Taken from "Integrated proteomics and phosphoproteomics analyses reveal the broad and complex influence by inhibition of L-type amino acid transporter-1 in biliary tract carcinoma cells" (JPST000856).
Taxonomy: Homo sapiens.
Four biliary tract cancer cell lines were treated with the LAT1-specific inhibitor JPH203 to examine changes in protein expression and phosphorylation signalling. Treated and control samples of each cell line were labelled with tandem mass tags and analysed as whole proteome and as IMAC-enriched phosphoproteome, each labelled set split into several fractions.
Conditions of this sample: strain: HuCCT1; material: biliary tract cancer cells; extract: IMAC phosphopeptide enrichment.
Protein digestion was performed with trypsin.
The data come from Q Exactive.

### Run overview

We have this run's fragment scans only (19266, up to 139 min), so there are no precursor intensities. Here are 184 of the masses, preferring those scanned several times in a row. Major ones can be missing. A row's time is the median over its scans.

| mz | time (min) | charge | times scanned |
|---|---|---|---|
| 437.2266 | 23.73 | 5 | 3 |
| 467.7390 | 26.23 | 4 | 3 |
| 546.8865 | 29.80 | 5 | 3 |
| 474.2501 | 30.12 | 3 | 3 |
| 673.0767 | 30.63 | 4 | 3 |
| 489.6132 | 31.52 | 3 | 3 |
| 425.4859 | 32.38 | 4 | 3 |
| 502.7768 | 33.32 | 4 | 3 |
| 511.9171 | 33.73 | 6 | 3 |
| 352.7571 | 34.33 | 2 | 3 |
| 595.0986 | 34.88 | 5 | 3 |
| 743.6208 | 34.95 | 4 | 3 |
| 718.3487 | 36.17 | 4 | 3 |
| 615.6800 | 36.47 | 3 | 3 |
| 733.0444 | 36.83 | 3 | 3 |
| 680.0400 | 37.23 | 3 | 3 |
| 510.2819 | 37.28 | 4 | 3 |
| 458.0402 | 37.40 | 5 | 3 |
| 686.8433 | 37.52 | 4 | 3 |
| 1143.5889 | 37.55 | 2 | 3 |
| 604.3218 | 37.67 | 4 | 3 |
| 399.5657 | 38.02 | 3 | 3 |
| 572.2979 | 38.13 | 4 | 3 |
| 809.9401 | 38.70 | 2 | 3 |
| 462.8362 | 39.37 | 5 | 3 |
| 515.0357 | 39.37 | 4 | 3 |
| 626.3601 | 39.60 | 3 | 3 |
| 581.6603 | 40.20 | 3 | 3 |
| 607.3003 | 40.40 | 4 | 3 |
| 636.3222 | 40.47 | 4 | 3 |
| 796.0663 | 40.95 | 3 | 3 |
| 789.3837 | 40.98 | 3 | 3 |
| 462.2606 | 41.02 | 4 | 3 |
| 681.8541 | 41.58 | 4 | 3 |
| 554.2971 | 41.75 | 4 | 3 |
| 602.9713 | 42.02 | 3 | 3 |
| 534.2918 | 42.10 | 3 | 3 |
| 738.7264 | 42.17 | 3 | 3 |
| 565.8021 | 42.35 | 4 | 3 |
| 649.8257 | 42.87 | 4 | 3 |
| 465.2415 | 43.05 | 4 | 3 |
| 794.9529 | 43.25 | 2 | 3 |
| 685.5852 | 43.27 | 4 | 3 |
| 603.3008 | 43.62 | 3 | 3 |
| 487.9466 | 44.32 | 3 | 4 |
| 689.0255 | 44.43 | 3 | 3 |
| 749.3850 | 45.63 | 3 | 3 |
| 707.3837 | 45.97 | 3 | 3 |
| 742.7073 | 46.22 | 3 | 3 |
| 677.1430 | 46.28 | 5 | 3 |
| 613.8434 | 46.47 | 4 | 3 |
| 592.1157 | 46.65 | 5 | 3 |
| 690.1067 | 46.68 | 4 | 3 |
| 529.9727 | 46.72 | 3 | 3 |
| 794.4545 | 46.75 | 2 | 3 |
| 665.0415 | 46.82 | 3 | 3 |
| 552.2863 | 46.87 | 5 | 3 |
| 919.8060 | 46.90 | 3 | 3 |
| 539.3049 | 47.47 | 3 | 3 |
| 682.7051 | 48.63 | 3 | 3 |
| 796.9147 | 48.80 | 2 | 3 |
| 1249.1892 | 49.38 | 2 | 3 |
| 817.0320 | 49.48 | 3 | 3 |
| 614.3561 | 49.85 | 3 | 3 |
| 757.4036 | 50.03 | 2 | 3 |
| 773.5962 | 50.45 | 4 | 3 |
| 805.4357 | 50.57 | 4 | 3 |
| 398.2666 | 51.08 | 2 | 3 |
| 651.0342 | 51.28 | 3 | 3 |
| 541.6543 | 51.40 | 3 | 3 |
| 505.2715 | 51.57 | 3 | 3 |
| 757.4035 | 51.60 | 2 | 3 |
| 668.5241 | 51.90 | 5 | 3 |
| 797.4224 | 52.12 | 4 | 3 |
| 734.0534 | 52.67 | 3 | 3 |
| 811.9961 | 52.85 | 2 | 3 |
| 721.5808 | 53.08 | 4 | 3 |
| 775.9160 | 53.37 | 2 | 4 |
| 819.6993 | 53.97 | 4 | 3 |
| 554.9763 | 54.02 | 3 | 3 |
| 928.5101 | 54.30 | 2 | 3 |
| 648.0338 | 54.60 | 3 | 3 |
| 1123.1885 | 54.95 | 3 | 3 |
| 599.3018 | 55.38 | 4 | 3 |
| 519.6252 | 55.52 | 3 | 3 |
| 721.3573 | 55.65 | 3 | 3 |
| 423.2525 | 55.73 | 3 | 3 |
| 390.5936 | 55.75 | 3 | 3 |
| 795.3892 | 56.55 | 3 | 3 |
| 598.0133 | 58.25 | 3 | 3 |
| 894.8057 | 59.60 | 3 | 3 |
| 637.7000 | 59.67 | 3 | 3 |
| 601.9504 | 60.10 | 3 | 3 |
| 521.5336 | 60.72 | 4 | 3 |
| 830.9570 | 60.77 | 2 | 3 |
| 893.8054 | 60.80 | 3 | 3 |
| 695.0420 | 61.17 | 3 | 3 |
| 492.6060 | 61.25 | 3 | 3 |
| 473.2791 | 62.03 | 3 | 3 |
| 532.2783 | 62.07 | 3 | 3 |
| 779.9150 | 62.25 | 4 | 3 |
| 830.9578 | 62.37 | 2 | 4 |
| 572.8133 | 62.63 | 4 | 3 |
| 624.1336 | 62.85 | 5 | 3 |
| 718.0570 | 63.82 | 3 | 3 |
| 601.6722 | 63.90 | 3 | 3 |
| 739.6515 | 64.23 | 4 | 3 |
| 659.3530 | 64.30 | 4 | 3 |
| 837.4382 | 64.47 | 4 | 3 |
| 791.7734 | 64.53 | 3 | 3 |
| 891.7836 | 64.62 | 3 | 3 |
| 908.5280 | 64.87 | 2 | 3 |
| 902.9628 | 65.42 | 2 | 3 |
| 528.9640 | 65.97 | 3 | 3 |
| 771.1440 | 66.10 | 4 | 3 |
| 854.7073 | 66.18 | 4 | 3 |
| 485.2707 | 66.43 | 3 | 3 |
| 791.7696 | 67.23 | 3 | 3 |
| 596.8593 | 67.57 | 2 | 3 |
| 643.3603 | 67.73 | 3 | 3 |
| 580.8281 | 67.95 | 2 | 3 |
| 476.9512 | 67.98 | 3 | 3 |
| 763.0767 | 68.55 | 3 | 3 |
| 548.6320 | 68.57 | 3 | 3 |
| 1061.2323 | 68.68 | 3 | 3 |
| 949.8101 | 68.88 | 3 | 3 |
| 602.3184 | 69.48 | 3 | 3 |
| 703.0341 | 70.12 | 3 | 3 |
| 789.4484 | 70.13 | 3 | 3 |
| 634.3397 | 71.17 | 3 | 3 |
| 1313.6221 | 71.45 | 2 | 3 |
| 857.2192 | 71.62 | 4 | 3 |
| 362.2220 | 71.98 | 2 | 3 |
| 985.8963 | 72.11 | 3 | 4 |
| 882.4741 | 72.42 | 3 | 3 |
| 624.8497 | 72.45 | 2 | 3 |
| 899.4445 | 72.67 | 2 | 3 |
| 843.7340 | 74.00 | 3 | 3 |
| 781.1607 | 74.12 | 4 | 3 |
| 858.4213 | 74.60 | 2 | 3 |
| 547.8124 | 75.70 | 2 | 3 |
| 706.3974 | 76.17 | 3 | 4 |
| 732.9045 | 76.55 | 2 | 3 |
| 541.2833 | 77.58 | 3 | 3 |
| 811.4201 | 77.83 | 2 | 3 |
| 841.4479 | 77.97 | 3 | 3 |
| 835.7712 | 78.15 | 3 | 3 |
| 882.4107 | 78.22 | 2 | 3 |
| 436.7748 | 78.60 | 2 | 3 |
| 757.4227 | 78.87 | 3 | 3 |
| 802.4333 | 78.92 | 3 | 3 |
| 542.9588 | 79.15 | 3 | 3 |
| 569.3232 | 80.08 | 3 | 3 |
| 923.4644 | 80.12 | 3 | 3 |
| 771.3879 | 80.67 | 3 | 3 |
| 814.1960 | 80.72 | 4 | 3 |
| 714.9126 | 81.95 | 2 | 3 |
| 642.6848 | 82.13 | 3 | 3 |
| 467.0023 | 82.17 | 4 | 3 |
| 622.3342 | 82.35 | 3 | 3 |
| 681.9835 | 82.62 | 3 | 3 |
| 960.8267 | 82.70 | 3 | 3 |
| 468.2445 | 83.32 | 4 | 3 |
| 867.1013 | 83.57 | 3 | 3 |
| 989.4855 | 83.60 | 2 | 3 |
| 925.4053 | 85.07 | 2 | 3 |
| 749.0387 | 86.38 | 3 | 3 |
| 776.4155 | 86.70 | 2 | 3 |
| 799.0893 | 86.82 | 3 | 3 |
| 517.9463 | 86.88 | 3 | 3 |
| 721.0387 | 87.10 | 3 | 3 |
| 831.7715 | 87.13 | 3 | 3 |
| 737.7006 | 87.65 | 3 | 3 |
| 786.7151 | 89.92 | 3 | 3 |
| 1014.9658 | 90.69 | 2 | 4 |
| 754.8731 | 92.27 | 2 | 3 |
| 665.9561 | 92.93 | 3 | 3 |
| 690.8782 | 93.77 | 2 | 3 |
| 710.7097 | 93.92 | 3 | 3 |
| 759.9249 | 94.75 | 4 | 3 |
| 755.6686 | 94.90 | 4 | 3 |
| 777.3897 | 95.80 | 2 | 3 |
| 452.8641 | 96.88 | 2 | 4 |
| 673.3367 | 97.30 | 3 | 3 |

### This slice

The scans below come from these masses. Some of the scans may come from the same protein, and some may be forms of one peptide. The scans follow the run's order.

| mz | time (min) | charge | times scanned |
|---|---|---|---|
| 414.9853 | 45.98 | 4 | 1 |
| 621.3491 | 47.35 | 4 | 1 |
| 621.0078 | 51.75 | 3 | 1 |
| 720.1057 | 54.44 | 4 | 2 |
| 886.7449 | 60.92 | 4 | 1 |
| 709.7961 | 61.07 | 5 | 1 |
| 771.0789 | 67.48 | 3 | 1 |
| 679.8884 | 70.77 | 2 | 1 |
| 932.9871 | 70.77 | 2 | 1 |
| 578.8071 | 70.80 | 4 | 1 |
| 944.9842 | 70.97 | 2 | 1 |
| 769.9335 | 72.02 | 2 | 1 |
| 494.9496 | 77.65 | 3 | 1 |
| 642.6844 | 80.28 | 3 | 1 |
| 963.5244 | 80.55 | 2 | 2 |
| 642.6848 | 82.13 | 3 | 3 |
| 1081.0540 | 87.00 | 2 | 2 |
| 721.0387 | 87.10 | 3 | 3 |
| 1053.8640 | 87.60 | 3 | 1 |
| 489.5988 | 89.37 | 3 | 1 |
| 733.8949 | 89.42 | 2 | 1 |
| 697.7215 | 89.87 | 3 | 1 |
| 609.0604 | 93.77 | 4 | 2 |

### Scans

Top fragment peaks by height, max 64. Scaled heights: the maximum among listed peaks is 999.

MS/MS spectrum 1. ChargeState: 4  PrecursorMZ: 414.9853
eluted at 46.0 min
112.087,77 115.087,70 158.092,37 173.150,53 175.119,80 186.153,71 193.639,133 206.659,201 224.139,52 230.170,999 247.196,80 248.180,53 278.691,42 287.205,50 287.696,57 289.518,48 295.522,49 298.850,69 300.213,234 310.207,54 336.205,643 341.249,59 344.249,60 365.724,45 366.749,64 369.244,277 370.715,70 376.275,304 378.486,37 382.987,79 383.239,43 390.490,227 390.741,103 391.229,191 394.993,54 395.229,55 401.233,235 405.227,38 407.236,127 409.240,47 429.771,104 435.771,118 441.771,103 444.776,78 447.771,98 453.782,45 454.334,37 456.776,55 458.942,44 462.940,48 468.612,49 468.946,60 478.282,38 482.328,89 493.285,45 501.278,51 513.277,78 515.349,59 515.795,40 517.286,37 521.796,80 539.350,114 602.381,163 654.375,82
Fragment annotation: 376.275 -> y1 +K[TMT6plex] | 310.207 -> y3 2+ +SR | 366.749 -> y4 2+ +L | 193.639 -> b1 2+ +[TMT6plex]-R | 278.691 -> b3 2+ +LG | 336.205 -> b4 2+ +D | 515.349 -> y2-NH3 | 602.381 -> y3-NH3 | 444.776 -> y6-H3PO4 2+ | 482.328 -> b2-NH3 | 539.350 -> b3-NH3 | 654.375 -> b4-NH3 | 370.715 -> b5-H3PO4 2+ | 390.490 -> precursor-H3PO4 4+ | 112.087 -> imm(R-NH3) | 230.170 -> cleaved tag | 390.741 -> precursor-H3PO4 4+ M+1
Best match: [TMT6plex]-RLGDS[Phospho]SLSRK[TMT6plex]
Certainty: high, 85%
Other candidates: [TMT6plex]-RLGDSS[Phospho]LSRK[TMT6plex], very low, 10%
Localization is not certain.
Source protein: Eukaryotic translation initiation factor 3 subunit A (EIF3A, Q14152)

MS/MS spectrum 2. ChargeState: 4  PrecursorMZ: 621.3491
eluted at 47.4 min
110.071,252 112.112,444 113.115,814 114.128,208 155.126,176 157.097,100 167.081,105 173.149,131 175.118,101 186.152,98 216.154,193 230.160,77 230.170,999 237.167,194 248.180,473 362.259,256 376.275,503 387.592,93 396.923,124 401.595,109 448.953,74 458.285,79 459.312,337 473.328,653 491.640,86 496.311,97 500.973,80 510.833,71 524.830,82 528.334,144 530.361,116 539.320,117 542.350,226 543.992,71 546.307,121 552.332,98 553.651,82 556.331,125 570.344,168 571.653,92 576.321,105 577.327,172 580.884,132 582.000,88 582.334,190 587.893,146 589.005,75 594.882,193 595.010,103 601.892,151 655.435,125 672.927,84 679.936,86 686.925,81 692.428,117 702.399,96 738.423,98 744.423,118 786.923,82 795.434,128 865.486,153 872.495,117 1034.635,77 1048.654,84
Fragment annotation: none
Best match: unknown

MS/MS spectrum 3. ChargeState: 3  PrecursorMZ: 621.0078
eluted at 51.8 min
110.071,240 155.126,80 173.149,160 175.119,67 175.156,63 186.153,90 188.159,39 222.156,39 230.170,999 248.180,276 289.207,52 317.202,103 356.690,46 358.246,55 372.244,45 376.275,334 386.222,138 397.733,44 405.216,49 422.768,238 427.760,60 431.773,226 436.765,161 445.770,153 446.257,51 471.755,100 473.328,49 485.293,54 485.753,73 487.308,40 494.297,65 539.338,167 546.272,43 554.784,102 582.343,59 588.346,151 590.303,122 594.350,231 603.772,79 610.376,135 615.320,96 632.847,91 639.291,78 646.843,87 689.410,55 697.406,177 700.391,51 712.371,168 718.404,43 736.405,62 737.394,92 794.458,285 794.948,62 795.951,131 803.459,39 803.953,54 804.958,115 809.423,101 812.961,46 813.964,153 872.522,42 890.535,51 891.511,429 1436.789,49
Fragment annotation: 376.275 -> y1 +K[TMT6plex] | 539.338 -> y2 +Y | 610.376 -> y3 +A | 697.406 -> y4 +S | 794.458 -> y5 +P | 397.733 -> y5 2+ | 891.511 -> y6 +P | 446.257 -> y6 2+ | 689.410 -> y8 2+ +K[TMT6plex]E | 317.202 -> b1 +[TMT6plex]-S | 485.753 -> b4 2+ +S[Phospho]K[TMT6plex]E | 386.222 -> b2-H3PO4 | 372.244 -> b3-H3PO4 2+ | 872.522 -> b4-H3PO4 | 436.765 -> b4-H3PO4 2+ | 485.293 -> b5-H3PO4 2+ | 289.207 -> a1 | 588.346 -> precursor-H3PO4 3+ | 230.170 -> cleaved tag
Best match: [TMT6plex]-SS[Phospho]K[TMT6plex]EPPSAYK[TMT6plex]
Certainty: high, 95%
Other candidates: -
Source protein: Cyclin-dependent kinase 13 (CDK13, Q14004)

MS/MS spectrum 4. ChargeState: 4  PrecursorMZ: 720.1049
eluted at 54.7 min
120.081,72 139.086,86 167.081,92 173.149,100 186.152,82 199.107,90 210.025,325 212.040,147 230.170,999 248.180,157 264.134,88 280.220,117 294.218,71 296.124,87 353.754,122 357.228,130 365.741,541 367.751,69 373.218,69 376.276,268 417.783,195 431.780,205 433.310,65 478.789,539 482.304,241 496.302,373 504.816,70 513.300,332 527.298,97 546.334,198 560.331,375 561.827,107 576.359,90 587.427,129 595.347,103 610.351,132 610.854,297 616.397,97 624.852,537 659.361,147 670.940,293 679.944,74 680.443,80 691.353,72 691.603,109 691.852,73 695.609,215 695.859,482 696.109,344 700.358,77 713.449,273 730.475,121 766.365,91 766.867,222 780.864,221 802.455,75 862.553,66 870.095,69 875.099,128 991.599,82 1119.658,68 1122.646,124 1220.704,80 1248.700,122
Fragment annotation: none
Best match: unidentified

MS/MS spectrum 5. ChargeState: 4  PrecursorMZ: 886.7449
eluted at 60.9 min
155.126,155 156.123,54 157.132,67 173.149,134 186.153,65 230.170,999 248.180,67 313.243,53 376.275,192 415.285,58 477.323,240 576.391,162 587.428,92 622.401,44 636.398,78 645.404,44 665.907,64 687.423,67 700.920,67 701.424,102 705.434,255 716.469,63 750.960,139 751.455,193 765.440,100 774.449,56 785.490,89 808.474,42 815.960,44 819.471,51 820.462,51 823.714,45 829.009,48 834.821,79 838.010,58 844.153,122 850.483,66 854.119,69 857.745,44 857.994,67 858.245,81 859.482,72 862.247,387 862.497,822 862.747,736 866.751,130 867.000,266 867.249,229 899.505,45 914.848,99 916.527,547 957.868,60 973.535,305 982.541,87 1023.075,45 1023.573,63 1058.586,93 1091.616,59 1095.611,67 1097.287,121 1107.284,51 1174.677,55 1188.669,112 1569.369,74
Fragment annotation: 376.275 -> y1 +K[TMT6plex] | 477.323 -> y2 +T | 576.391 -> y3 +V | 705.434 -> y4 +E | 819.471 -> y5 +N | 916.527 -> y6 +P | 665.907 -> y8 2+ +GK[TMT6plex] | 701.424 -> y9 2+ +A | 750.960 -> y10 2+ +V | 808.474 -> y11 2+ +D | 1023.573 -> y15 2+ | 587.428 -> b1 +[TMT6plex]-K[TMT6plex] | 716.469 -> b2 +E | 687.423 -> y4-H2O | 899.505 -> y6-NH3 | 785.490 -> b3-H3PO4 | 636.398 -> b5-H3PO4 2+ | 700.920 -> b6-H3PO4 2+ | 765.440 -> b7-H3PO4 2+ | 815.960 -> b8-H3PO4 2+ | 859.482 -> b9-H3PO4 2+ | 973.535 -> b11-H3PO4 2+ | 1023.075 -> b12-H3PO4 2+ | 1058.586 -> b13-H3PO4 2+ | 862.247 -> precursor-H3PO4 4+ | 230.170 -> cleaved tag | 862.497 -> precursor-H3PO4 4+ M+1 | 862.747 -> precursor-H3PO4 4+ M+2
Best match: [TMT6plex]-K[TMT6plex]ES[Phospho]K[TMT6plex]EEETSIDVAGK[TMT6plex]PNEVTK[TMT6plex]
Certainty: very high, 98%
Other candidates: -
Source protein: Monocarboxylate transporter 1 (SLC16A1, P53985)

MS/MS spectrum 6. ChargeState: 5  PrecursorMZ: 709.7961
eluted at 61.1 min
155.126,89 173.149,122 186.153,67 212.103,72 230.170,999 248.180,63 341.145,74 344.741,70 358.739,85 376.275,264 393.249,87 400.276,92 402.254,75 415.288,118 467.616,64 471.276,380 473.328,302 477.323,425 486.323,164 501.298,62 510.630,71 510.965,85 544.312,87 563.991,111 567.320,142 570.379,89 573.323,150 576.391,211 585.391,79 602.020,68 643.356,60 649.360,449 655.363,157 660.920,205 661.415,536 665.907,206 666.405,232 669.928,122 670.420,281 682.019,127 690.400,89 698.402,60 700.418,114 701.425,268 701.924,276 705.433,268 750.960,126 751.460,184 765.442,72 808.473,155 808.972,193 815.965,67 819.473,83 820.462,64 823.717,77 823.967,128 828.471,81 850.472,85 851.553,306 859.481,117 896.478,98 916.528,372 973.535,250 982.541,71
Fragment annotation: 376.275 -> y1 +K[TMT6plex] | 477.323 -> y2 +T | 576.391 -> y3 +V | 705.433 -> y4 +E | 819.473 -> y5 +N | 916.528 -> y6 +P | 665.907 -> y8 2+ +GK[TMT6plex] | 701.425 -> y9 2+ +A | 750.960 -> y10 2+ +V | 808.473 -> y11 2+ +D | 358.739 -> b2 2+ +[TMT6plex]-K[TMT6plex]E | 682.019 -> b11 3+ | 393.249 -> b3-H3PO4 2+ | 765.442 -> b7-H3PO4 2+ | 815.965 -> b8-H3PO4 2+ | 859.481 -> b9-H3PO4 2+ | 973.535 -> b11-H3PO4 2+ | 341.145 -> internal PNE | 486.323 -> internal AGK[TMT6plex] | 585.391 -> internal VAGK[TMT6plex] | 698.402 -> internal K[TMT6plex]PNE | 230.170 -> cleaved tag | 666.405 -> y8 2+ M+1 | 701.924 -> y9 2+ M+1 | 751.460 -> y10 2+ M+1 | 808.972 -> y11 2+ M+1
Best match: [TMT6plex]-K[TMT6plex]ES[Phospho]K[TMT6plex]EEETSIDVAGK[TMT6plex]PNEVTK[TMT6plex] selected as M+1
Certainty: high, 90%
Other candidates: [TMT6plex]-K[TMT6plex]ESK[TMT6plex]EEET[Phospho]SIDVAGK[TMT6plex]PNEVTK[TMT6plex] selected as M+1, very low, 5%
Localization is not certain.
Source protein: Monocarboxylate transporter 1 (SLC16A1, P53985)

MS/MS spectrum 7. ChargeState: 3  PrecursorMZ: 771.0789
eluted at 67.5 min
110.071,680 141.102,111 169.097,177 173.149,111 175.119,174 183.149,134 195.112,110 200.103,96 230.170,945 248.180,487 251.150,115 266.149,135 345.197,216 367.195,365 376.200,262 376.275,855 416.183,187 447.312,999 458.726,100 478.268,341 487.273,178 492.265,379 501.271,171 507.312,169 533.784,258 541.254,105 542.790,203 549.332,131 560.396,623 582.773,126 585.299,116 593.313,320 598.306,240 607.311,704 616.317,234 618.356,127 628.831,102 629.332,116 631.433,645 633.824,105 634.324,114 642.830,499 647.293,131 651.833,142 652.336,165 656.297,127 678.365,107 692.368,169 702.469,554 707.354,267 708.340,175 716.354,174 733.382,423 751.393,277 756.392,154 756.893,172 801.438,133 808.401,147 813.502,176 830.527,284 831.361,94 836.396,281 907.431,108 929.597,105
Fragment annotation: 376.275 -> y1 +K[TMT6plex] | 447.312 -> y2 +A | 560.396 -> y3 +L | 631.433 -> y4 +A | 702.469 -> y5 +A | 830.527 -> y6 +Q | 929.597 -> y7 +V | 549.332 -> b2 +[TMT6plex]-YR | 831.361 -> b4 +S[Phospho]D | 416.183 -> b4 2+ | 541.254 -> b6 2+ +IH | 656.297 -> b8 2+ +TE | 813.502 -> y6-NH3 | 618.356 -> b3-H3PO4 | 733.382 -> b4-H3PO4 | 367.195 -> b4-H3PO4 2+ | 492.265 -> b6-H3PO4 2+ | 542.790 -> b7-H3PO4 2+ | 582.773 -> b7-H2O 2+ | 607.311 -> b8-H3PO4 2+ | 647.293 -> b8-H2O 2+ | 642.830 -> b9-H3PO4 2+ | 692.368 -> b10-H3PO4 2+ | 756.392 -> b11-H3PO4 2+ | 200.103 -> internal QA | 251.150 -> internal IH | 110.071 -> imm(H) | 230.170 -> cleaved tag | 756.893 -> b11-H3PO4 2+ M+1
Best match: [TMT6plex]-YRS[Phospho]DIHTEAVQAALAK[TMT6plex]
Certainty: very high, 98%
Other candidates: -
Source protein: Disco-interacting protein 2 homolog B (DIP2B, Q9P265)

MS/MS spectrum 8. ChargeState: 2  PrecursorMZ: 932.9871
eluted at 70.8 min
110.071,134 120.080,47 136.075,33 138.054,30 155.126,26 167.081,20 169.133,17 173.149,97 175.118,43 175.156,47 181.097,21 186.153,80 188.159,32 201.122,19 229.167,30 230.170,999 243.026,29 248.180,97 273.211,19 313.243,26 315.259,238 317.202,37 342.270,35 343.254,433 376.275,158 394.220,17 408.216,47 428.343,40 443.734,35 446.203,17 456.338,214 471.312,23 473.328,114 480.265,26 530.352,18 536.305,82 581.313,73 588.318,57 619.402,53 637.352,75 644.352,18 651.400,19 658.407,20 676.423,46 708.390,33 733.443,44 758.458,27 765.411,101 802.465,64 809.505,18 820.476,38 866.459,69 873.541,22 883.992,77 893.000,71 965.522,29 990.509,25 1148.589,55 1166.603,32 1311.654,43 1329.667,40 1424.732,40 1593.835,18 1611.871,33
Fragment annotation: 376.275 -> y1 +K[TMT6plex] | 536.305 -> y2 +C[Carbamidomethyl] | 637.352 -> y3 +T | 708.390 -> y4 +A | 765.411 -> y5 +G | 866.459 -> y6 +T | 965.522 -> y7 +V | 343.254 -> b1 +[TMT6plex]-I | 456.338 -> b2 +I | 619.402 -> b3 +Y | 676.423 -> b4 +G | 733.443 -> b5 +G | 1329.667 -> b11 | 1148.589 -> y10-H3PO4 | 1424.732 -> y12-H3PO4 | 658.407 -> b4-H2O | 802.465 -> b6-H3PO4 | 1311.654 -> b11-H2O | 315.259 -> a1 | 428.343 -> a2 | 883.992 -> precursor-H3PO4 2+ | 201.122 -> internal VT | 136.075 -> imm(Y) | 230.170 -> cleaved tag
Best match: [TMT6plex]-IIYGGS[Phospho]VTGATC[Carbamidomethyl]K[TMT6plex]
Certainty: very high, 98%
Other candidates: -
Source protein: Triosephosphate isomerase (TPI1, P60174)

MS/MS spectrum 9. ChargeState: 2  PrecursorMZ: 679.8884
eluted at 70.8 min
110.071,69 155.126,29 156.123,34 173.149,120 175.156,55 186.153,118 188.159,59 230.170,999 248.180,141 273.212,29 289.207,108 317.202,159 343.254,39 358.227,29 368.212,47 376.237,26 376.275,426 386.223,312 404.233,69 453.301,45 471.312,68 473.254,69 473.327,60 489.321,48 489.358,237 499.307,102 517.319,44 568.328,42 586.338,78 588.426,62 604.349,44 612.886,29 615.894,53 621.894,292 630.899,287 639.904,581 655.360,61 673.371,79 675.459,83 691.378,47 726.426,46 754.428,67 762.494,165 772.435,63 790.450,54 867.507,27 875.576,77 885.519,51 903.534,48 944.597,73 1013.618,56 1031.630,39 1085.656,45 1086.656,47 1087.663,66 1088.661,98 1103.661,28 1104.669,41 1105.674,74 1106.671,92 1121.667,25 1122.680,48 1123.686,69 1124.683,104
Fragment annotation: 376.275 -> y1 +K[TMT6plex] | 489.358 -> y2 +L | 588.426 -> y3 +V | 675.459 -> y4 +S | 762.494 -> y5 +S | 875.576 -> y6 +I | 317.202 -> b1 +[TMT6plex]-S | 944.597 -> y7-H3PO4 | 386.223 -> b2-H3PO4 | 499.307 -> b3-H3PO4 | 586.338 -> b4-H3PO4 | 673.371 -> b5-H3PO4 | 772.435 -> b6-H3PO4 | 885.519 -> b7-H3PO4 | 289.207 -> a1 | 630.899 -> precursor-H3PO4 2+ | 230.170 -> cleaved tag
Best match: [TMT6plex]-SS[Phospho]ISSVLK[TMT6plex]
Certainty: moderate, 65%
Other candidates: [TMT6plex]-SSIS[Phospho]SVLK[TMT6plex], very low, 25%; [TMT6plex]-SSISS[Phospho]VLK[TMT6plex], very low, 10%
Localization is not certain.
Source protein: RNA-binding protein FXR2 (FXR2, P51116) (or a close relative)

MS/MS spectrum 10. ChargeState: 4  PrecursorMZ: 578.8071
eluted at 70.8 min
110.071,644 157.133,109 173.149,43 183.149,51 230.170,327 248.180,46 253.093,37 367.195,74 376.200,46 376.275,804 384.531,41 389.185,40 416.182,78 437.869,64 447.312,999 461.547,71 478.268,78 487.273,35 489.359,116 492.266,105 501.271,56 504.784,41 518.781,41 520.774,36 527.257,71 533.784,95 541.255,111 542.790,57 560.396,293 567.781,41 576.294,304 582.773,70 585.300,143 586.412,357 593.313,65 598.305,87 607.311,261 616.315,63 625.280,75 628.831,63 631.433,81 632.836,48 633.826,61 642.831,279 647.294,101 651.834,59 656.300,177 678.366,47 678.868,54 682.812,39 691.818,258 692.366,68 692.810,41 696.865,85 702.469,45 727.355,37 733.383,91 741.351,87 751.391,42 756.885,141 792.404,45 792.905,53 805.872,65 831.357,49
Against scan 7, the neutral mass is about 0.98 Da heavier. The peaks in common include scan 7's b4 2+, b6 2+, b8 2+, y1, y2, y3, y4 and y5.
Fragment annotation: 376.275 -> y1 +K[TMT6plex] | 447.312 -> y2 +A | 560.396 -> y3 +L | 631.433 -> y4 +A | 702.469 -> y5 +A | 831.357 -> b4 | 416.182 -> b4 2+ | 541.255 -> b6 2+ +IH | 656.300 -> b8 2+ +TE | 437.869 -> b8 3+ | 691.818 -> b9 2+ +A | 461.547 -> b9 3+ | 741.351 -> b10 2+ +V | 805.872 -> b11 2+ +Q[Deamidated] | 733.383 -> b4-H3PO4 | 367.195 -> b4-H3PO4 2+ | 492.266 -> b6-H3PO4 2+ | 542.790 -> b7-H3PO4 2+ | 582.773 -> b7-H2O 2+ | 607.311 -> b8-H3PO4 2+ | 647.294 -> b8-H2O 2+ | 642.831 -> b9-H3PO4 2+ | 682.812 -> b9-H2O 2+ | 692.366 -> b10-H3PO4 2+ | 756.885 -> b11-H3PO4 2+ | 792.404 -> b12-H3PO4 2+ | 110.071 -> imm(H) | 230.170 -> cleaved tag | 792.905 -> b12-H3PO4 2+ M+1
Best match: [TMT6plex]-YRS[Phospho]DIHTEAVQ[Deamidated]AALAK[TMT6plex]
Certainty: high, 90%
Other candidates: -
Source protein: Disco-interacting protein 2 homolog B (DIP2B, Q9P265)

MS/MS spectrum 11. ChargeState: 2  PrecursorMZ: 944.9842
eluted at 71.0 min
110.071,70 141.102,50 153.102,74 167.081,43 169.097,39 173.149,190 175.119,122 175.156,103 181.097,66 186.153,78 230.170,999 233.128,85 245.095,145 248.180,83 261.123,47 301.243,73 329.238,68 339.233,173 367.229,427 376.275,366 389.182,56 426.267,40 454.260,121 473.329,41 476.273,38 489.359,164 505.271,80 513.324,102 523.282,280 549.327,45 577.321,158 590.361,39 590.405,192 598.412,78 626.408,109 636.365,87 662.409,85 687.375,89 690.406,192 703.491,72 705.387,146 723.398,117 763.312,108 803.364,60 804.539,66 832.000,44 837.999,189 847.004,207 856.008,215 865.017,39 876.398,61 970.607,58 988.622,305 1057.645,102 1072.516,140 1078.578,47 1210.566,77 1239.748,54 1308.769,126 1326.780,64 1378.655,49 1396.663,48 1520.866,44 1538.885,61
Fragment annotation: 376.275 -> y1 +K[TMT6plex] | 489.359 -> y2 +L | 590.405 -> y3 +T | 703.491 -> y4 +L | 804.539 -> y5 +T | 988.622 -> y7 +PS | 367.229 -> b1 +[TMT6plex]-H | 454.260 -> b2 +S | 970.607 -> y7-H2O | 1057.645 -> y8-H3PO4 | 523.282 -> b3-H3PO4 | 636.365 -> b4-H3PO4 | 803.364 -> b5-H3PO4 | 339.233 -> a1 | 426.267 -> a2 | 110.071 -> imm(H) | 230.170 -> cleaved tag
Best match: [TMT6plex]-HSS[Phospho]IS[Phospho]PSTLTLK[TMT6plex]
Certainty: high, 90%
Other candidates: [TMT6plex]-HSS[Phospho]ISPS[Phospho]TLTLK[TMT6plex], very low, 10%
Localization is not certain.
Source protein: Cyclin-dependent kinase 13 (CDK13, Q14004)

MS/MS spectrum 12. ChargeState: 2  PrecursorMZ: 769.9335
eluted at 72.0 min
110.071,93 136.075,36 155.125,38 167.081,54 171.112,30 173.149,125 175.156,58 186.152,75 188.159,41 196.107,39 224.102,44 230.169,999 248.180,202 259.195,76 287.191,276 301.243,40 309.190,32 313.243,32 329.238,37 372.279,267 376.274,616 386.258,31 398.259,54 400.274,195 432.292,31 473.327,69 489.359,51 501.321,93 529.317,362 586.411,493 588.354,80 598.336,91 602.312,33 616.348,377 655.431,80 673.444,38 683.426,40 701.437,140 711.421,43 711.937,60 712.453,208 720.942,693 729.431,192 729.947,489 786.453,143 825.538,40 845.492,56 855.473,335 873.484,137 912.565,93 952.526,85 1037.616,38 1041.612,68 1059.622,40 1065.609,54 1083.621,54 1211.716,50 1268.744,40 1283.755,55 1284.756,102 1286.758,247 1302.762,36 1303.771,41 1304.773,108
Fragment annotation: 376.274 -> y1 +K[TMT6plex] | 489.359 -> y2 +I | 586.411 -> y3 +P | 673.444 -> y4 +S | 287.191 -> b1 +[TMT6plex]-G | 400.274 -> b2 +I | 655.431 -> y4-H2O | 712.453 -> y5-H2O | 825.538 -> y6-H2O | 912.565 -> y7-H3PO4 | 259.195 -> a1 | 372.279 -> a2 | 230.169 -> cleaved tag
Best match: [TMT6plex]-GIQS[Phospho]LGSPIK[TMT6plex] selected as M+1
Certainty: high, 90%
Other candidates: -
Source protein: Sciellin (SCEL, O95171)

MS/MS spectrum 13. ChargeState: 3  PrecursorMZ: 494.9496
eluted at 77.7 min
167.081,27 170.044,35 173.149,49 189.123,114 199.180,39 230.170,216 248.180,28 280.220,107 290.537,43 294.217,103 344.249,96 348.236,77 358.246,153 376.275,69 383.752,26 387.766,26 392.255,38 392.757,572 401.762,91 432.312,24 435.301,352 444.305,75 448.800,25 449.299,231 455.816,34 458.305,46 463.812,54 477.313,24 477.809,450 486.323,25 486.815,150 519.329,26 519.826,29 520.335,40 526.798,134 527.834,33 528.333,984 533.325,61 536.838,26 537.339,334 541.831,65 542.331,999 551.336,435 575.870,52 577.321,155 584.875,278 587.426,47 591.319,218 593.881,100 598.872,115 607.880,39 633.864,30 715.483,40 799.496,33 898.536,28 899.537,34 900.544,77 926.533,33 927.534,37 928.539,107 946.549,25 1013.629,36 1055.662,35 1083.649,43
Fragment annotation: 189.123 -> y2 +IG | 587.426 -> b1 +[TMT6plex]-K[TMT6plex] | 294.217 -> b1 2+ | 715.483 -> b2 +Q | 358.246 -> b2 2+ | 526.798 -> b5 2+ +S[Phospho]LG | 591.319 -> b6 2+ +E | 392.757 -> b3-H3PO4 2+ | 449.299 -> b4-H3PO4 2+ | 477.809 -> b5-H3PO4 2+ | 1083.649 -> b6-H3PO4 | 542.331 -> b6-H3PO4 2+ | 598.872 -> b7-H3PO4 2+ | 230.170 -> cleaved tag
Best match: [TMT6plex]-K[TMT6plex]QS[Phospho]LGELIG
Certainty: very high, 99%
Other candidates: -
Source protein: Triosephosphate isomerase (TPI1, P60174)

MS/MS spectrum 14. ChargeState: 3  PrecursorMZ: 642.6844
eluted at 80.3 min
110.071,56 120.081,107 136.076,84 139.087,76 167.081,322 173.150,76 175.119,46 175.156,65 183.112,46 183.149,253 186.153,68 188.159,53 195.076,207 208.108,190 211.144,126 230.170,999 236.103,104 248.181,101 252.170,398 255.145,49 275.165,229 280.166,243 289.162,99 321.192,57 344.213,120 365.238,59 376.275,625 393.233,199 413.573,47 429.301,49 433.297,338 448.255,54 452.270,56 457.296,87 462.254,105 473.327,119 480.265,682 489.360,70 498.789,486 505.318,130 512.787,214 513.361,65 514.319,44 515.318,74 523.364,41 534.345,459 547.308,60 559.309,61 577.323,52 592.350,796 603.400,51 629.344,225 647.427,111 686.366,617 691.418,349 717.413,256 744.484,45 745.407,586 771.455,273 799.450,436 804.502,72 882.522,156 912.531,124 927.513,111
Fragment annotation: 376.275 -> y1 +K[TMT6plex] | 505.318 -> y2 +E | 592.350 -> y3 +S | 691.418 -> y4 +V | 804.502 -> y5 +L | 393.233 -> b1 +[TMT6plex]-Y | 480.265 -> b2 +S | 577.323 -> b3 +P | 745.407 -> b5 +PA | 462.254 -> b2-H2O | 559.309 -> b3-H2O | 927.513 -> b7-H3PO4 | 365.238 -> a1 | 452.270 -> a2 | 717.413 -> a5 | 136.076 -> imm(Y) | 230.170 -> cleaved tag
Best match: [TMT6plex]-YSPPAIS[Phospho]PLVSEK[TMT6plex]
Certainty: very high, 99%
Other candidates: -
Source protein: Ubiquitin carboxyl-terminal hydrolase 10 (USP10, Q14694)

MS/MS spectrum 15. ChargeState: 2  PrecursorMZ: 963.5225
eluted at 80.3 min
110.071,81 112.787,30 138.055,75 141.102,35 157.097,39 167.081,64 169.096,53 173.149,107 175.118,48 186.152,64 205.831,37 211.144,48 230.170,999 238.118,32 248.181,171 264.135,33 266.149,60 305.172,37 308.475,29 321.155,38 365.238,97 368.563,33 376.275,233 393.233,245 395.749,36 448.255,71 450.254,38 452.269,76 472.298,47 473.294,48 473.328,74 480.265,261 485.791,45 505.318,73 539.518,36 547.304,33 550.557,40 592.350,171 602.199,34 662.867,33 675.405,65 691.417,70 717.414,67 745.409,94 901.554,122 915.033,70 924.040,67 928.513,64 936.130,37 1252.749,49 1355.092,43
The same neutral mass as scan 14, at another charge and at about the same time. The peaks in common include scan 14's b1, b2, b5, y1, y2, y3 and y4.
Fragment annotation: 376.275 -> y1 +K[TMT6plex] | 505.318 -> y2 +E | 592.350 -> y3 +S | 691.417 -> y4 +V | 901.554 -> y6 +PL | 393.233 -> b1 +[TMT6plex]-Y | 480.265 -> b2 +S | 745.409 -> b5 +PPA | 485.791 -> y7-H3PO4 2+ | 365.238 -> a1 | 452.269 -> a2 | 717.414 -> a5 | 266.149 -> internal PPA | 230.170 -> cleaved tag
Best match: [TMT6plex]-YSPPAIS[Phospho]PLVSEK[TMT6plex]
Certainty: very high, 99%
Other candidates: -
Source protein: Ubiquitin carboxyl-terminal hydrolase 10 (USP10, Q14694)

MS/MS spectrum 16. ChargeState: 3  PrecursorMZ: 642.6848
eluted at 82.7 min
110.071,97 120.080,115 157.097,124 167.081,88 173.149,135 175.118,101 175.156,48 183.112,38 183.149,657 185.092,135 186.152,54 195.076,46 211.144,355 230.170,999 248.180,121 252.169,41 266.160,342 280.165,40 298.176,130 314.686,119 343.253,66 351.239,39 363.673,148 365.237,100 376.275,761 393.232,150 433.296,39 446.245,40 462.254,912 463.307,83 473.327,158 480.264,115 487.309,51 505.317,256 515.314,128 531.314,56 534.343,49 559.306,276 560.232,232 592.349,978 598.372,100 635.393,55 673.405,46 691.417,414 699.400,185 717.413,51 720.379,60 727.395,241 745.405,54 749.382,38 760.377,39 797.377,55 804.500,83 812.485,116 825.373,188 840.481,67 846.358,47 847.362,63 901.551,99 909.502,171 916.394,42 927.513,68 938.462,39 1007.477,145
Same precursor as scan 14, but 2 min later. A modification may sit on another residue here, which would move the fragments between the two sites. The peaks in common include scan 14's b1, y1, y2, y3, y4 and y5.
Fragment annotation: 376.275 -> y1 +K[TMT6plex] | 505.317 -> y2 +E | 592.349 -> y3 +S | 691.417 -> y4 +V | 804.500 -> y5 +L | 901.551 -> y6 +P | 393.232 -> b1 +[TMT6plex]-Y | 560.232 -> b2 +S[Phospho] | 825.373 -> b5 +PPA | 938.462 -> b6 +I | 487.309 -> y2-H2O | 673.405 -> y4-H2O | 462.254 -> b2-H3PO4 | 559.306 -> b3-H3PO4 | 727.395 -> b5-H3PO4 | 840.481 -> b6-H3PO4 | 927.513 -> b7-H3PO4 | 1007.477 -> b7-H2O | 365.237 -> a1 | 797.377 -> a5 | 157.097 -> internal SP-CO | 167.081 -> internal SP-H2O | 183.149 -> internal PL-CO | 185.092 -> internal SP | 211.144 -> internal PL | 280.165 -> internal ISP-H2O | 298.176 -> internal ISP | 230.170 -> cleaved tag
Best match: [TMT6plex]-YS[Phospho]PPAISPLVSEK[TMT6plex]
Certainty: very high, 99%
Other candidates: -
Source protein: Ubiquitin carboxyl-terminal hydrolase 10 (USP10, Q14694)

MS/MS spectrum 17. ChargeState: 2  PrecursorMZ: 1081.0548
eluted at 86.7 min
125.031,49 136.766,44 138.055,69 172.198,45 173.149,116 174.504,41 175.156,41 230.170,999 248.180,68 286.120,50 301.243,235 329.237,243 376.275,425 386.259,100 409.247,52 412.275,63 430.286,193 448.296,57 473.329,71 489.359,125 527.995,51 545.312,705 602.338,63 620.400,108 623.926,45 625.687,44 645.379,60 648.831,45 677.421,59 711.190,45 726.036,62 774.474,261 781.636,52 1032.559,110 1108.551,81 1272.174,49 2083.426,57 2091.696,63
Fragment annotation: 376.275 -> y1 +K[TMT6plex] | 489.359 -> y2 +I | 620.400 -> y3 +M | 677.421 -> y4 +G | 774.474 -> y5 +P | 329.237 -> b1 +[TMT6plex]-V | 430.286 -> b2 +T | 545.312 -> b3 +N[Deamidated] | 602.338 -> b4 +G | 412.275 -> b2-H2O | 301.243 -> a1 | 286.120 -> internal PGM | 230.170 -> cleaved tag
Best match: [TMT6plex]-VTN[Deamidated]GAFT[Phospho]GEISPGMIK[TMT6plex]
Certainty: high, 90%
Other candidates: -
Source protein: Triosephosphate isomerase (TPI1, P60174)

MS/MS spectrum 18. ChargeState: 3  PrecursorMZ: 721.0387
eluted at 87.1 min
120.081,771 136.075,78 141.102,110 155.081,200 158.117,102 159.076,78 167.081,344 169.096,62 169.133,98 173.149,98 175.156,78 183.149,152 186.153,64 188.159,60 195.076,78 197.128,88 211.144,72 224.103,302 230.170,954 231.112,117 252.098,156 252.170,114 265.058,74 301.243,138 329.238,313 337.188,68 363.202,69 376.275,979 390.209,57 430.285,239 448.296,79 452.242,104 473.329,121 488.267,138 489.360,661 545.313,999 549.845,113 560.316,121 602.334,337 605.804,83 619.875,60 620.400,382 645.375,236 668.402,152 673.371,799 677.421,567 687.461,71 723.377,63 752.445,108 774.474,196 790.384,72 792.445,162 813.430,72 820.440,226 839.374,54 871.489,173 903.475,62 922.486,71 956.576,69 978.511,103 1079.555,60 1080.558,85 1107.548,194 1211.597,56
Same neutral mass as scan 17, at another charge and at about the same time. Recurring here: that scan's b2, b3, b4, y1, y2, y3, y4 and y5.
Fragment annotation: 376.275 -> y1 +K[TMT6plex] | 489.360 -> y2 +I | 620.400 -> y3 +M | 677.421 -> y4 +G | 774.474 -> y5 +P | 329.238 -> b1 +[TMT6plex]-V | 430.285 -> b2 +T | 545.313 -> b3 +N[Deamidated] | 602.334 -> b4 +G | 673.371 -> b5 +A | 820.440 -> b6 +F | 956.576 -> y7-H2O | 903.475 -> b7-H3PO4 | 301.243 -> a1 | 645.375 -> a5 | 792.445 -> a6 | 155.081 -> internal PG | 120.081 -> imm(F) | 230.170 -> cleaved tag
Best match: [TMT6plex]-VTN[Deamidated]GAFT[Phospho]GEISPGMIK[TMT6plex]
Certainty: moderate, 80%
Other candidates: anything else, very low, 20%
Source protein: Triosephosphate isomerase (TPI1, P60174), if the peptide is right

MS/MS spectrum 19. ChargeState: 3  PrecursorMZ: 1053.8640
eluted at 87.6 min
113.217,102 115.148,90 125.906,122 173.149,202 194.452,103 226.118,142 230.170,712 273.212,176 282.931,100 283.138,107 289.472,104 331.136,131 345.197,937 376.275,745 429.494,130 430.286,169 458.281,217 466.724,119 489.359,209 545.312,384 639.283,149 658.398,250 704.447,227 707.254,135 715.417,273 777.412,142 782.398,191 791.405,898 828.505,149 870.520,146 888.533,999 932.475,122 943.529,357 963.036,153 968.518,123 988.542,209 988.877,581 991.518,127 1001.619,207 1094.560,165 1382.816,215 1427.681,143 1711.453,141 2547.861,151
Fragment annotation: 376.275 -> y1 +K[TMT6plex] | 489.359 -> y2 +L | 704.447 -> y4 +SQ | 888.533 -> y6 +PS | 1001.619 -> y7 +L | 1382.816 -> y11 | 345.197 -> b1 +[TMT6plex]-D | 458.281 -> b2 +L | 545.312 -> b3 +S | 658.398 -> b4 +L | 715.417 -> b5 +G | 828.505 -> b6 +L | 943.529 -> b7 +D | 870.520 -> y6-H2O | 430.286 -> a2 | 226.118 -> internal PQ | 283.138 -> internal PQG | 230.170 -> cleaved tag
Best match: [TMT6plex]-DLSLGLDDS[Phospho]RTNT[Phospho]PQGVLPSSQLK[TMT6plex]
Certainty: low, 60%
Other candidates: [TMT6plex]-DLSLGLDDSRT[Phospho]NT[Phospho]PQGVLPSSQLK[TMT6plex], very low, 25%; [TMT6plex]-DLSLGLDDS[Phospho]RT[Phospho]NTPQGVLPSSQLK[TMT6plex], very low, 10%
Localization is not certain.
Source protein: Cyclin-dependent kinase 13 (CDK13, Q14004)

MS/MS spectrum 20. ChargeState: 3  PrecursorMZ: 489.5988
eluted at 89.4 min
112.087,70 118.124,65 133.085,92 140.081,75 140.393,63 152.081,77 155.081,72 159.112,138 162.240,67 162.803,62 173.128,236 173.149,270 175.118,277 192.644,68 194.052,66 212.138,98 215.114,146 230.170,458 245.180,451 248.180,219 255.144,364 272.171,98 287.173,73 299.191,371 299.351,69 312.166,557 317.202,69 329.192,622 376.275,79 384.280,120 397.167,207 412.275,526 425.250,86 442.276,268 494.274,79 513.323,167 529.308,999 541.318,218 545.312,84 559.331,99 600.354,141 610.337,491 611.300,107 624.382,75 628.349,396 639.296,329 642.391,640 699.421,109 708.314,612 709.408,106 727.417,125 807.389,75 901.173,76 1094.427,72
Fragment annotation: 175.118 -> y1 +R | 272.171 -> y2 +P | 329.192 -> y3 +G | 442.276 -> y4 +L | 529.308 -> y5 +S | 642.391 -> y6 +L | 397.167 -> b1 +[TMT6plex]-S[Phospho] | 639.296 -> b3 +LE | 255.144 -> y2-NH3 | 312.166 -> y3-NH3 | 425.250 -> y4-NH3 | 624.382 -> y6-H2O | 412.275 -> b2-H3PO4 | 541.318 -> b3-H3PO4 | 628.349 -> b4-H3PO4 | 708.314 -> b4-H2O | 727.417 -> b5-H3PO4 | 807.389 -> b5-H2O | 611.300 -> a3 | 155.081 -> internal GP | 112.087 -> imm(R-NH3) | 230.170 -> cleaved tag
Best match: [TMT6plex]-S[Phospho]LESVLSLGPR
Certainty: very high, 99%
Other candidates: -
Source protein: Non-receptor tyrosine-protein kinase TNK1 (TNK1, Q13470)

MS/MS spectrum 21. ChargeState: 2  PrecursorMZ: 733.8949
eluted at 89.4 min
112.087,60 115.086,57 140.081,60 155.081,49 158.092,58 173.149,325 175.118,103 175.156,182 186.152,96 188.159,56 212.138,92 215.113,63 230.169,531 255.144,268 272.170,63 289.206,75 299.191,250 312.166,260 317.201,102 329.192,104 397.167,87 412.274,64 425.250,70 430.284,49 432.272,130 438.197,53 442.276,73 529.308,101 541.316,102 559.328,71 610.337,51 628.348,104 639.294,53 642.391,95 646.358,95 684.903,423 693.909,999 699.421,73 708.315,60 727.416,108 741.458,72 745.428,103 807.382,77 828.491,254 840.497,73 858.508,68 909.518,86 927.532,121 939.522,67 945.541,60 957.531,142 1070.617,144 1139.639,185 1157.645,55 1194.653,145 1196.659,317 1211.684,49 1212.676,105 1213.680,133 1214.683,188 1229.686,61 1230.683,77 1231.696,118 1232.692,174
Same neutral mass as scan 20, in a different charge state and at about the same time. Shared peaks include scan 20's b1, b3, y1, y2, y3, y4, y5 and y6.
Fragment annotation: 175.118 -> y1 +R | 272.170 -> y2 +P | 329.192 -> y3 +G | 442.276 -> y4 +L | 529.308 -> y5 +S | 642.391 -> y6 +L | 741.458 -> y7 +V | 828.491 -> y8 +S | 957.531 -> y9 +E | 1070.617 -> y10 +L | 397.167 -> b1 +[TMT6plex]-S[Phospho] | 639.294 -> b3 +LE | 158.092 -> y1-NH3 | 255.144 -> y2-NH3 | 312.166 -> y3-NH3 | 425.250 -> y4-NH3 | 939.522 -> y9-H2O | 412.274 -> b2-H3PO4 | 541.316 -> b3-H3PO4 | 628.348 -> b4-H3PO4 | 708.315 -> b4-H2O | 727.416 -> b5-H3PO4 | 807.382 -> b5-H2O | 840.497 -> b6-H3PO4 | 927.532 -> b7-H3PO4 | 684.903 -> precursor-H3PO4 2+ | 112.087 -> imm(R-NH3) | 230.169 -> cleaved tag
Best match: [TMT6plex]-S[Phospho]LESVLSLGPR
Certainty: very high, 99%
Other candidates: -
Source protein: Non-receptor tyrosine-protein kinase TNK1 (TNK1, Q13470)

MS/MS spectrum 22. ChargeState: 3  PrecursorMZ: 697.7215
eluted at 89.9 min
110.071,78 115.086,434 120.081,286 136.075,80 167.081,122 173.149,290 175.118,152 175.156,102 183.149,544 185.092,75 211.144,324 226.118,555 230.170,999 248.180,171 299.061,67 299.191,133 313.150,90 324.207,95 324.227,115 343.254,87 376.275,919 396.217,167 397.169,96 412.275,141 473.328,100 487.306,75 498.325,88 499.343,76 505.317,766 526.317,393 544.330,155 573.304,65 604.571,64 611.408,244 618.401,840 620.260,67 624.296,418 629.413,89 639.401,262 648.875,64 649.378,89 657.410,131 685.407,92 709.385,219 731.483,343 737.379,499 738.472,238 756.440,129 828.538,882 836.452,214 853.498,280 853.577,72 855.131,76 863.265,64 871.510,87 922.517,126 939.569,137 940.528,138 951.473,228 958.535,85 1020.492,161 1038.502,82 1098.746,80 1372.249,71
Fragment annotation: 376.275 -> y1 +K[TMT6plex] | 505.317 -> y2 +E | 618.401 -> y3 +L | 731.483 -> y4 +L | 828.538 -> y5 +P | 397.169 -> b1 +[TMT6plex]-S[Phospho] | 624.296 -> b3 +LN | 737.379 -> b4 +L | 836.452 -> b5 +V | 951.473 -> b6 +D | 1038.502 -> b7 +S | 487.306 -> y2-H2O | 939.569 -> y6-NH3 | 412.275 -> b2-H3PO4 | 526.317 -> b3-H3PO4 | 639.401 -> b4-H3PO4 | 738.472 -> b5-H3PO4 | 853.498 -> b6-H3PO4 | 940.528 -> b7-H3PO4 | 1020.492 -> b7-H2O | 709.385 -> a4 | 167.081 -> internal SP-H2O | 183.149 -> internal PL-CO | 185.092 -> internal SP | 211.144 -> internal PL | 226.118 -> internal PQ | 313.150 -> internal SPQ | 324.227 -> internal PLL | 230.170 -> cleaved tag
Best match: [TMT6plex]-S[Phospho]LNLVDSPQPLLEK[TMT6plex]
Certainty: very high, 99%
Other candidates: -
Source protein: Phosphorylase b kinase regulatory subunit alpha, liver isoform (PHKA2, P46019)

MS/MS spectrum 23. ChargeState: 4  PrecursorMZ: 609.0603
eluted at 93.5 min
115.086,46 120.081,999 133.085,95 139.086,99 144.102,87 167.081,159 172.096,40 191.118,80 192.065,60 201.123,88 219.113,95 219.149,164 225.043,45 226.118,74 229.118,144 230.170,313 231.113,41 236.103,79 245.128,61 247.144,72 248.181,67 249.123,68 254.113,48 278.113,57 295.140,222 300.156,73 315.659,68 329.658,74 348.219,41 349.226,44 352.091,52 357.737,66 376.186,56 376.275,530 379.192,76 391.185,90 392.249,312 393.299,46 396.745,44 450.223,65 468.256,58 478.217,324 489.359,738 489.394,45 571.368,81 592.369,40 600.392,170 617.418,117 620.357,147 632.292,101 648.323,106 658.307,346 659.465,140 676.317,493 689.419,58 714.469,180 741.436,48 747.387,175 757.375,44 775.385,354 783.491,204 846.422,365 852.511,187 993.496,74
Fragment annotation: none
Best match: unidentified

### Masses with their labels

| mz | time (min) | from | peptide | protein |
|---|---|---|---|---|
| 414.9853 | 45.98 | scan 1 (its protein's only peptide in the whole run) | [TMT6plex]-RLGDS[Phospho]SLSRK[TMT6plex] (site uncertain) | EIF3A (rests on one peptide) |
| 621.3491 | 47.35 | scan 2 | no label | - |
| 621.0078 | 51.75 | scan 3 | [TMT6plex]-SS[Phospho]K[TMT6plex]EPPSAYK[TMT6plex] | CDK13 |
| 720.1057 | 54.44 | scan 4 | no label | - |
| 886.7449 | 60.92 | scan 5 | [TMT6plex]-K[TMT6plex]ES[Phospho]K[TMT6plex]EEETSIDVAGK[TMT6plex]PNEVTK[TMT6plex] | SLC16A1 |
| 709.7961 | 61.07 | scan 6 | [TMT6plex]-K[TMT6plex]ES[Phospho]K[TMT6plex]EEETSIDVAGK[TMT6plex]PNEVTK[TMT6plex] selected as M+1 (site uncertain) | SLC16A1 |
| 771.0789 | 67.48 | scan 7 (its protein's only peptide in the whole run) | [TMT6plex]-YRS[Phospho]DIHTEAVQAALAK[TMT6plex] | DIP2B (rests on one peptide) |
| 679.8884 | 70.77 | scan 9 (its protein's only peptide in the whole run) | [TMT6plex]-SS[Phospho]ISSVLK[TMT6plex] (site uncertain) | FXR2 (or a close relative) (rests on one peptide) |
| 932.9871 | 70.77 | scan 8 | [TMT6plex]-IIYGGS[Phospho]VTGATC[Carbamidomethyl]K[TMT6plex] | TPI1 |
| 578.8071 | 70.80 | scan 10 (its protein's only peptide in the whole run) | [TMT6plex]-YRS[Phospho]DIHTEAVQ[Deamidated]AALAK[TMT6plex] | DIP2B (rests on one peptide) |
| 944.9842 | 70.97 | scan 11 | [TMT6plex]-HSS[Phospho]IS[Phospho]PSTLTLK[TMT6plex] (site uncertain) | CDK13 |
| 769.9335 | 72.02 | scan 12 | [TMT6plex]-GIQS[Phospho]LGSPIK[TMT6plex] selected as M+1 | SCEL |
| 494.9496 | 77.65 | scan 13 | [TMT6plex]-K[TMT6plex]QS[Phospho]LGELIG | TPI1 |
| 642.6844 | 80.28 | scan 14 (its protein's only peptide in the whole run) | [TMT6plex]-YSPPAIS[Phospho]PLVSEK[TMT6plex] | USP10 (rests on one peptide) |
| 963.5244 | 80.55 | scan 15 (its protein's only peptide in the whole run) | [TMT6plex]-YSPPAIS[Phospho]PLVSEK[TMT6plex] | USP10 (rests on one peptide) |
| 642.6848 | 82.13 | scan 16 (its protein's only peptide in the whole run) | [TMT6plex]-YS[Phospho]PPAISPLVSEK[TMT6plex] | USP10 (rests on one peptide) |
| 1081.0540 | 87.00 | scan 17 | [TMT6plex]-VTN[Deamidated]GAFT[Phospho]GEISPGMIK[TMT6plex] | TPI1 |
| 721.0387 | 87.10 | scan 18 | [TMT6plex]-VTN[Deamidated]GAFT[Phospho]GEISPGMIK[TMT6plex] (uncertain) | TPI1, if the peptide is right |
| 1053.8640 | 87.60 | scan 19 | [TMT6plex]-DLSLGLDDS[Phospho]RTNT[Phospho]PQGVLPSSQLK[TMT6plex] (site uncertain) | CDK13 |
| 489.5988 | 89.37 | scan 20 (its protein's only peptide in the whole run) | [TMT6plex]-S[Phospho]LESVLSLGPR | TNK1 (rests on one peptide) |
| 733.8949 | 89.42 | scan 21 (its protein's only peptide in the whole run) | [TMT6plex]-S[Phospho]LESVLSLGPR | TNK1 (rests on one peptide) |
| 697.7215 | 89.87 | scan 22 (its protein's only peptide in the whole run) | [TMT6plex]-S[Phospho]LNLVDSPQPLLEK[TMT6plex] | PHKA2 (rests on one peptide) |
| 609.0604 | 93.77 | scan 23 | no label | - |

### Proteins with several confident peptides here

- Scans 3, 11 and 19: 3 peptides of Cyclin-dependent kinase 13 (CDK13, Q14004). These scans cover residues 285-294, 435-446 and 1046-1069 of its 1512 residues.
- Scans 8, 13 and 17: 3 peptides of Triosephosphate isomerase (TPI1, P60174). These scans cover residues 19-27, 70-85 and 207-219 of its 249 residues. Scan 18 may belong here too.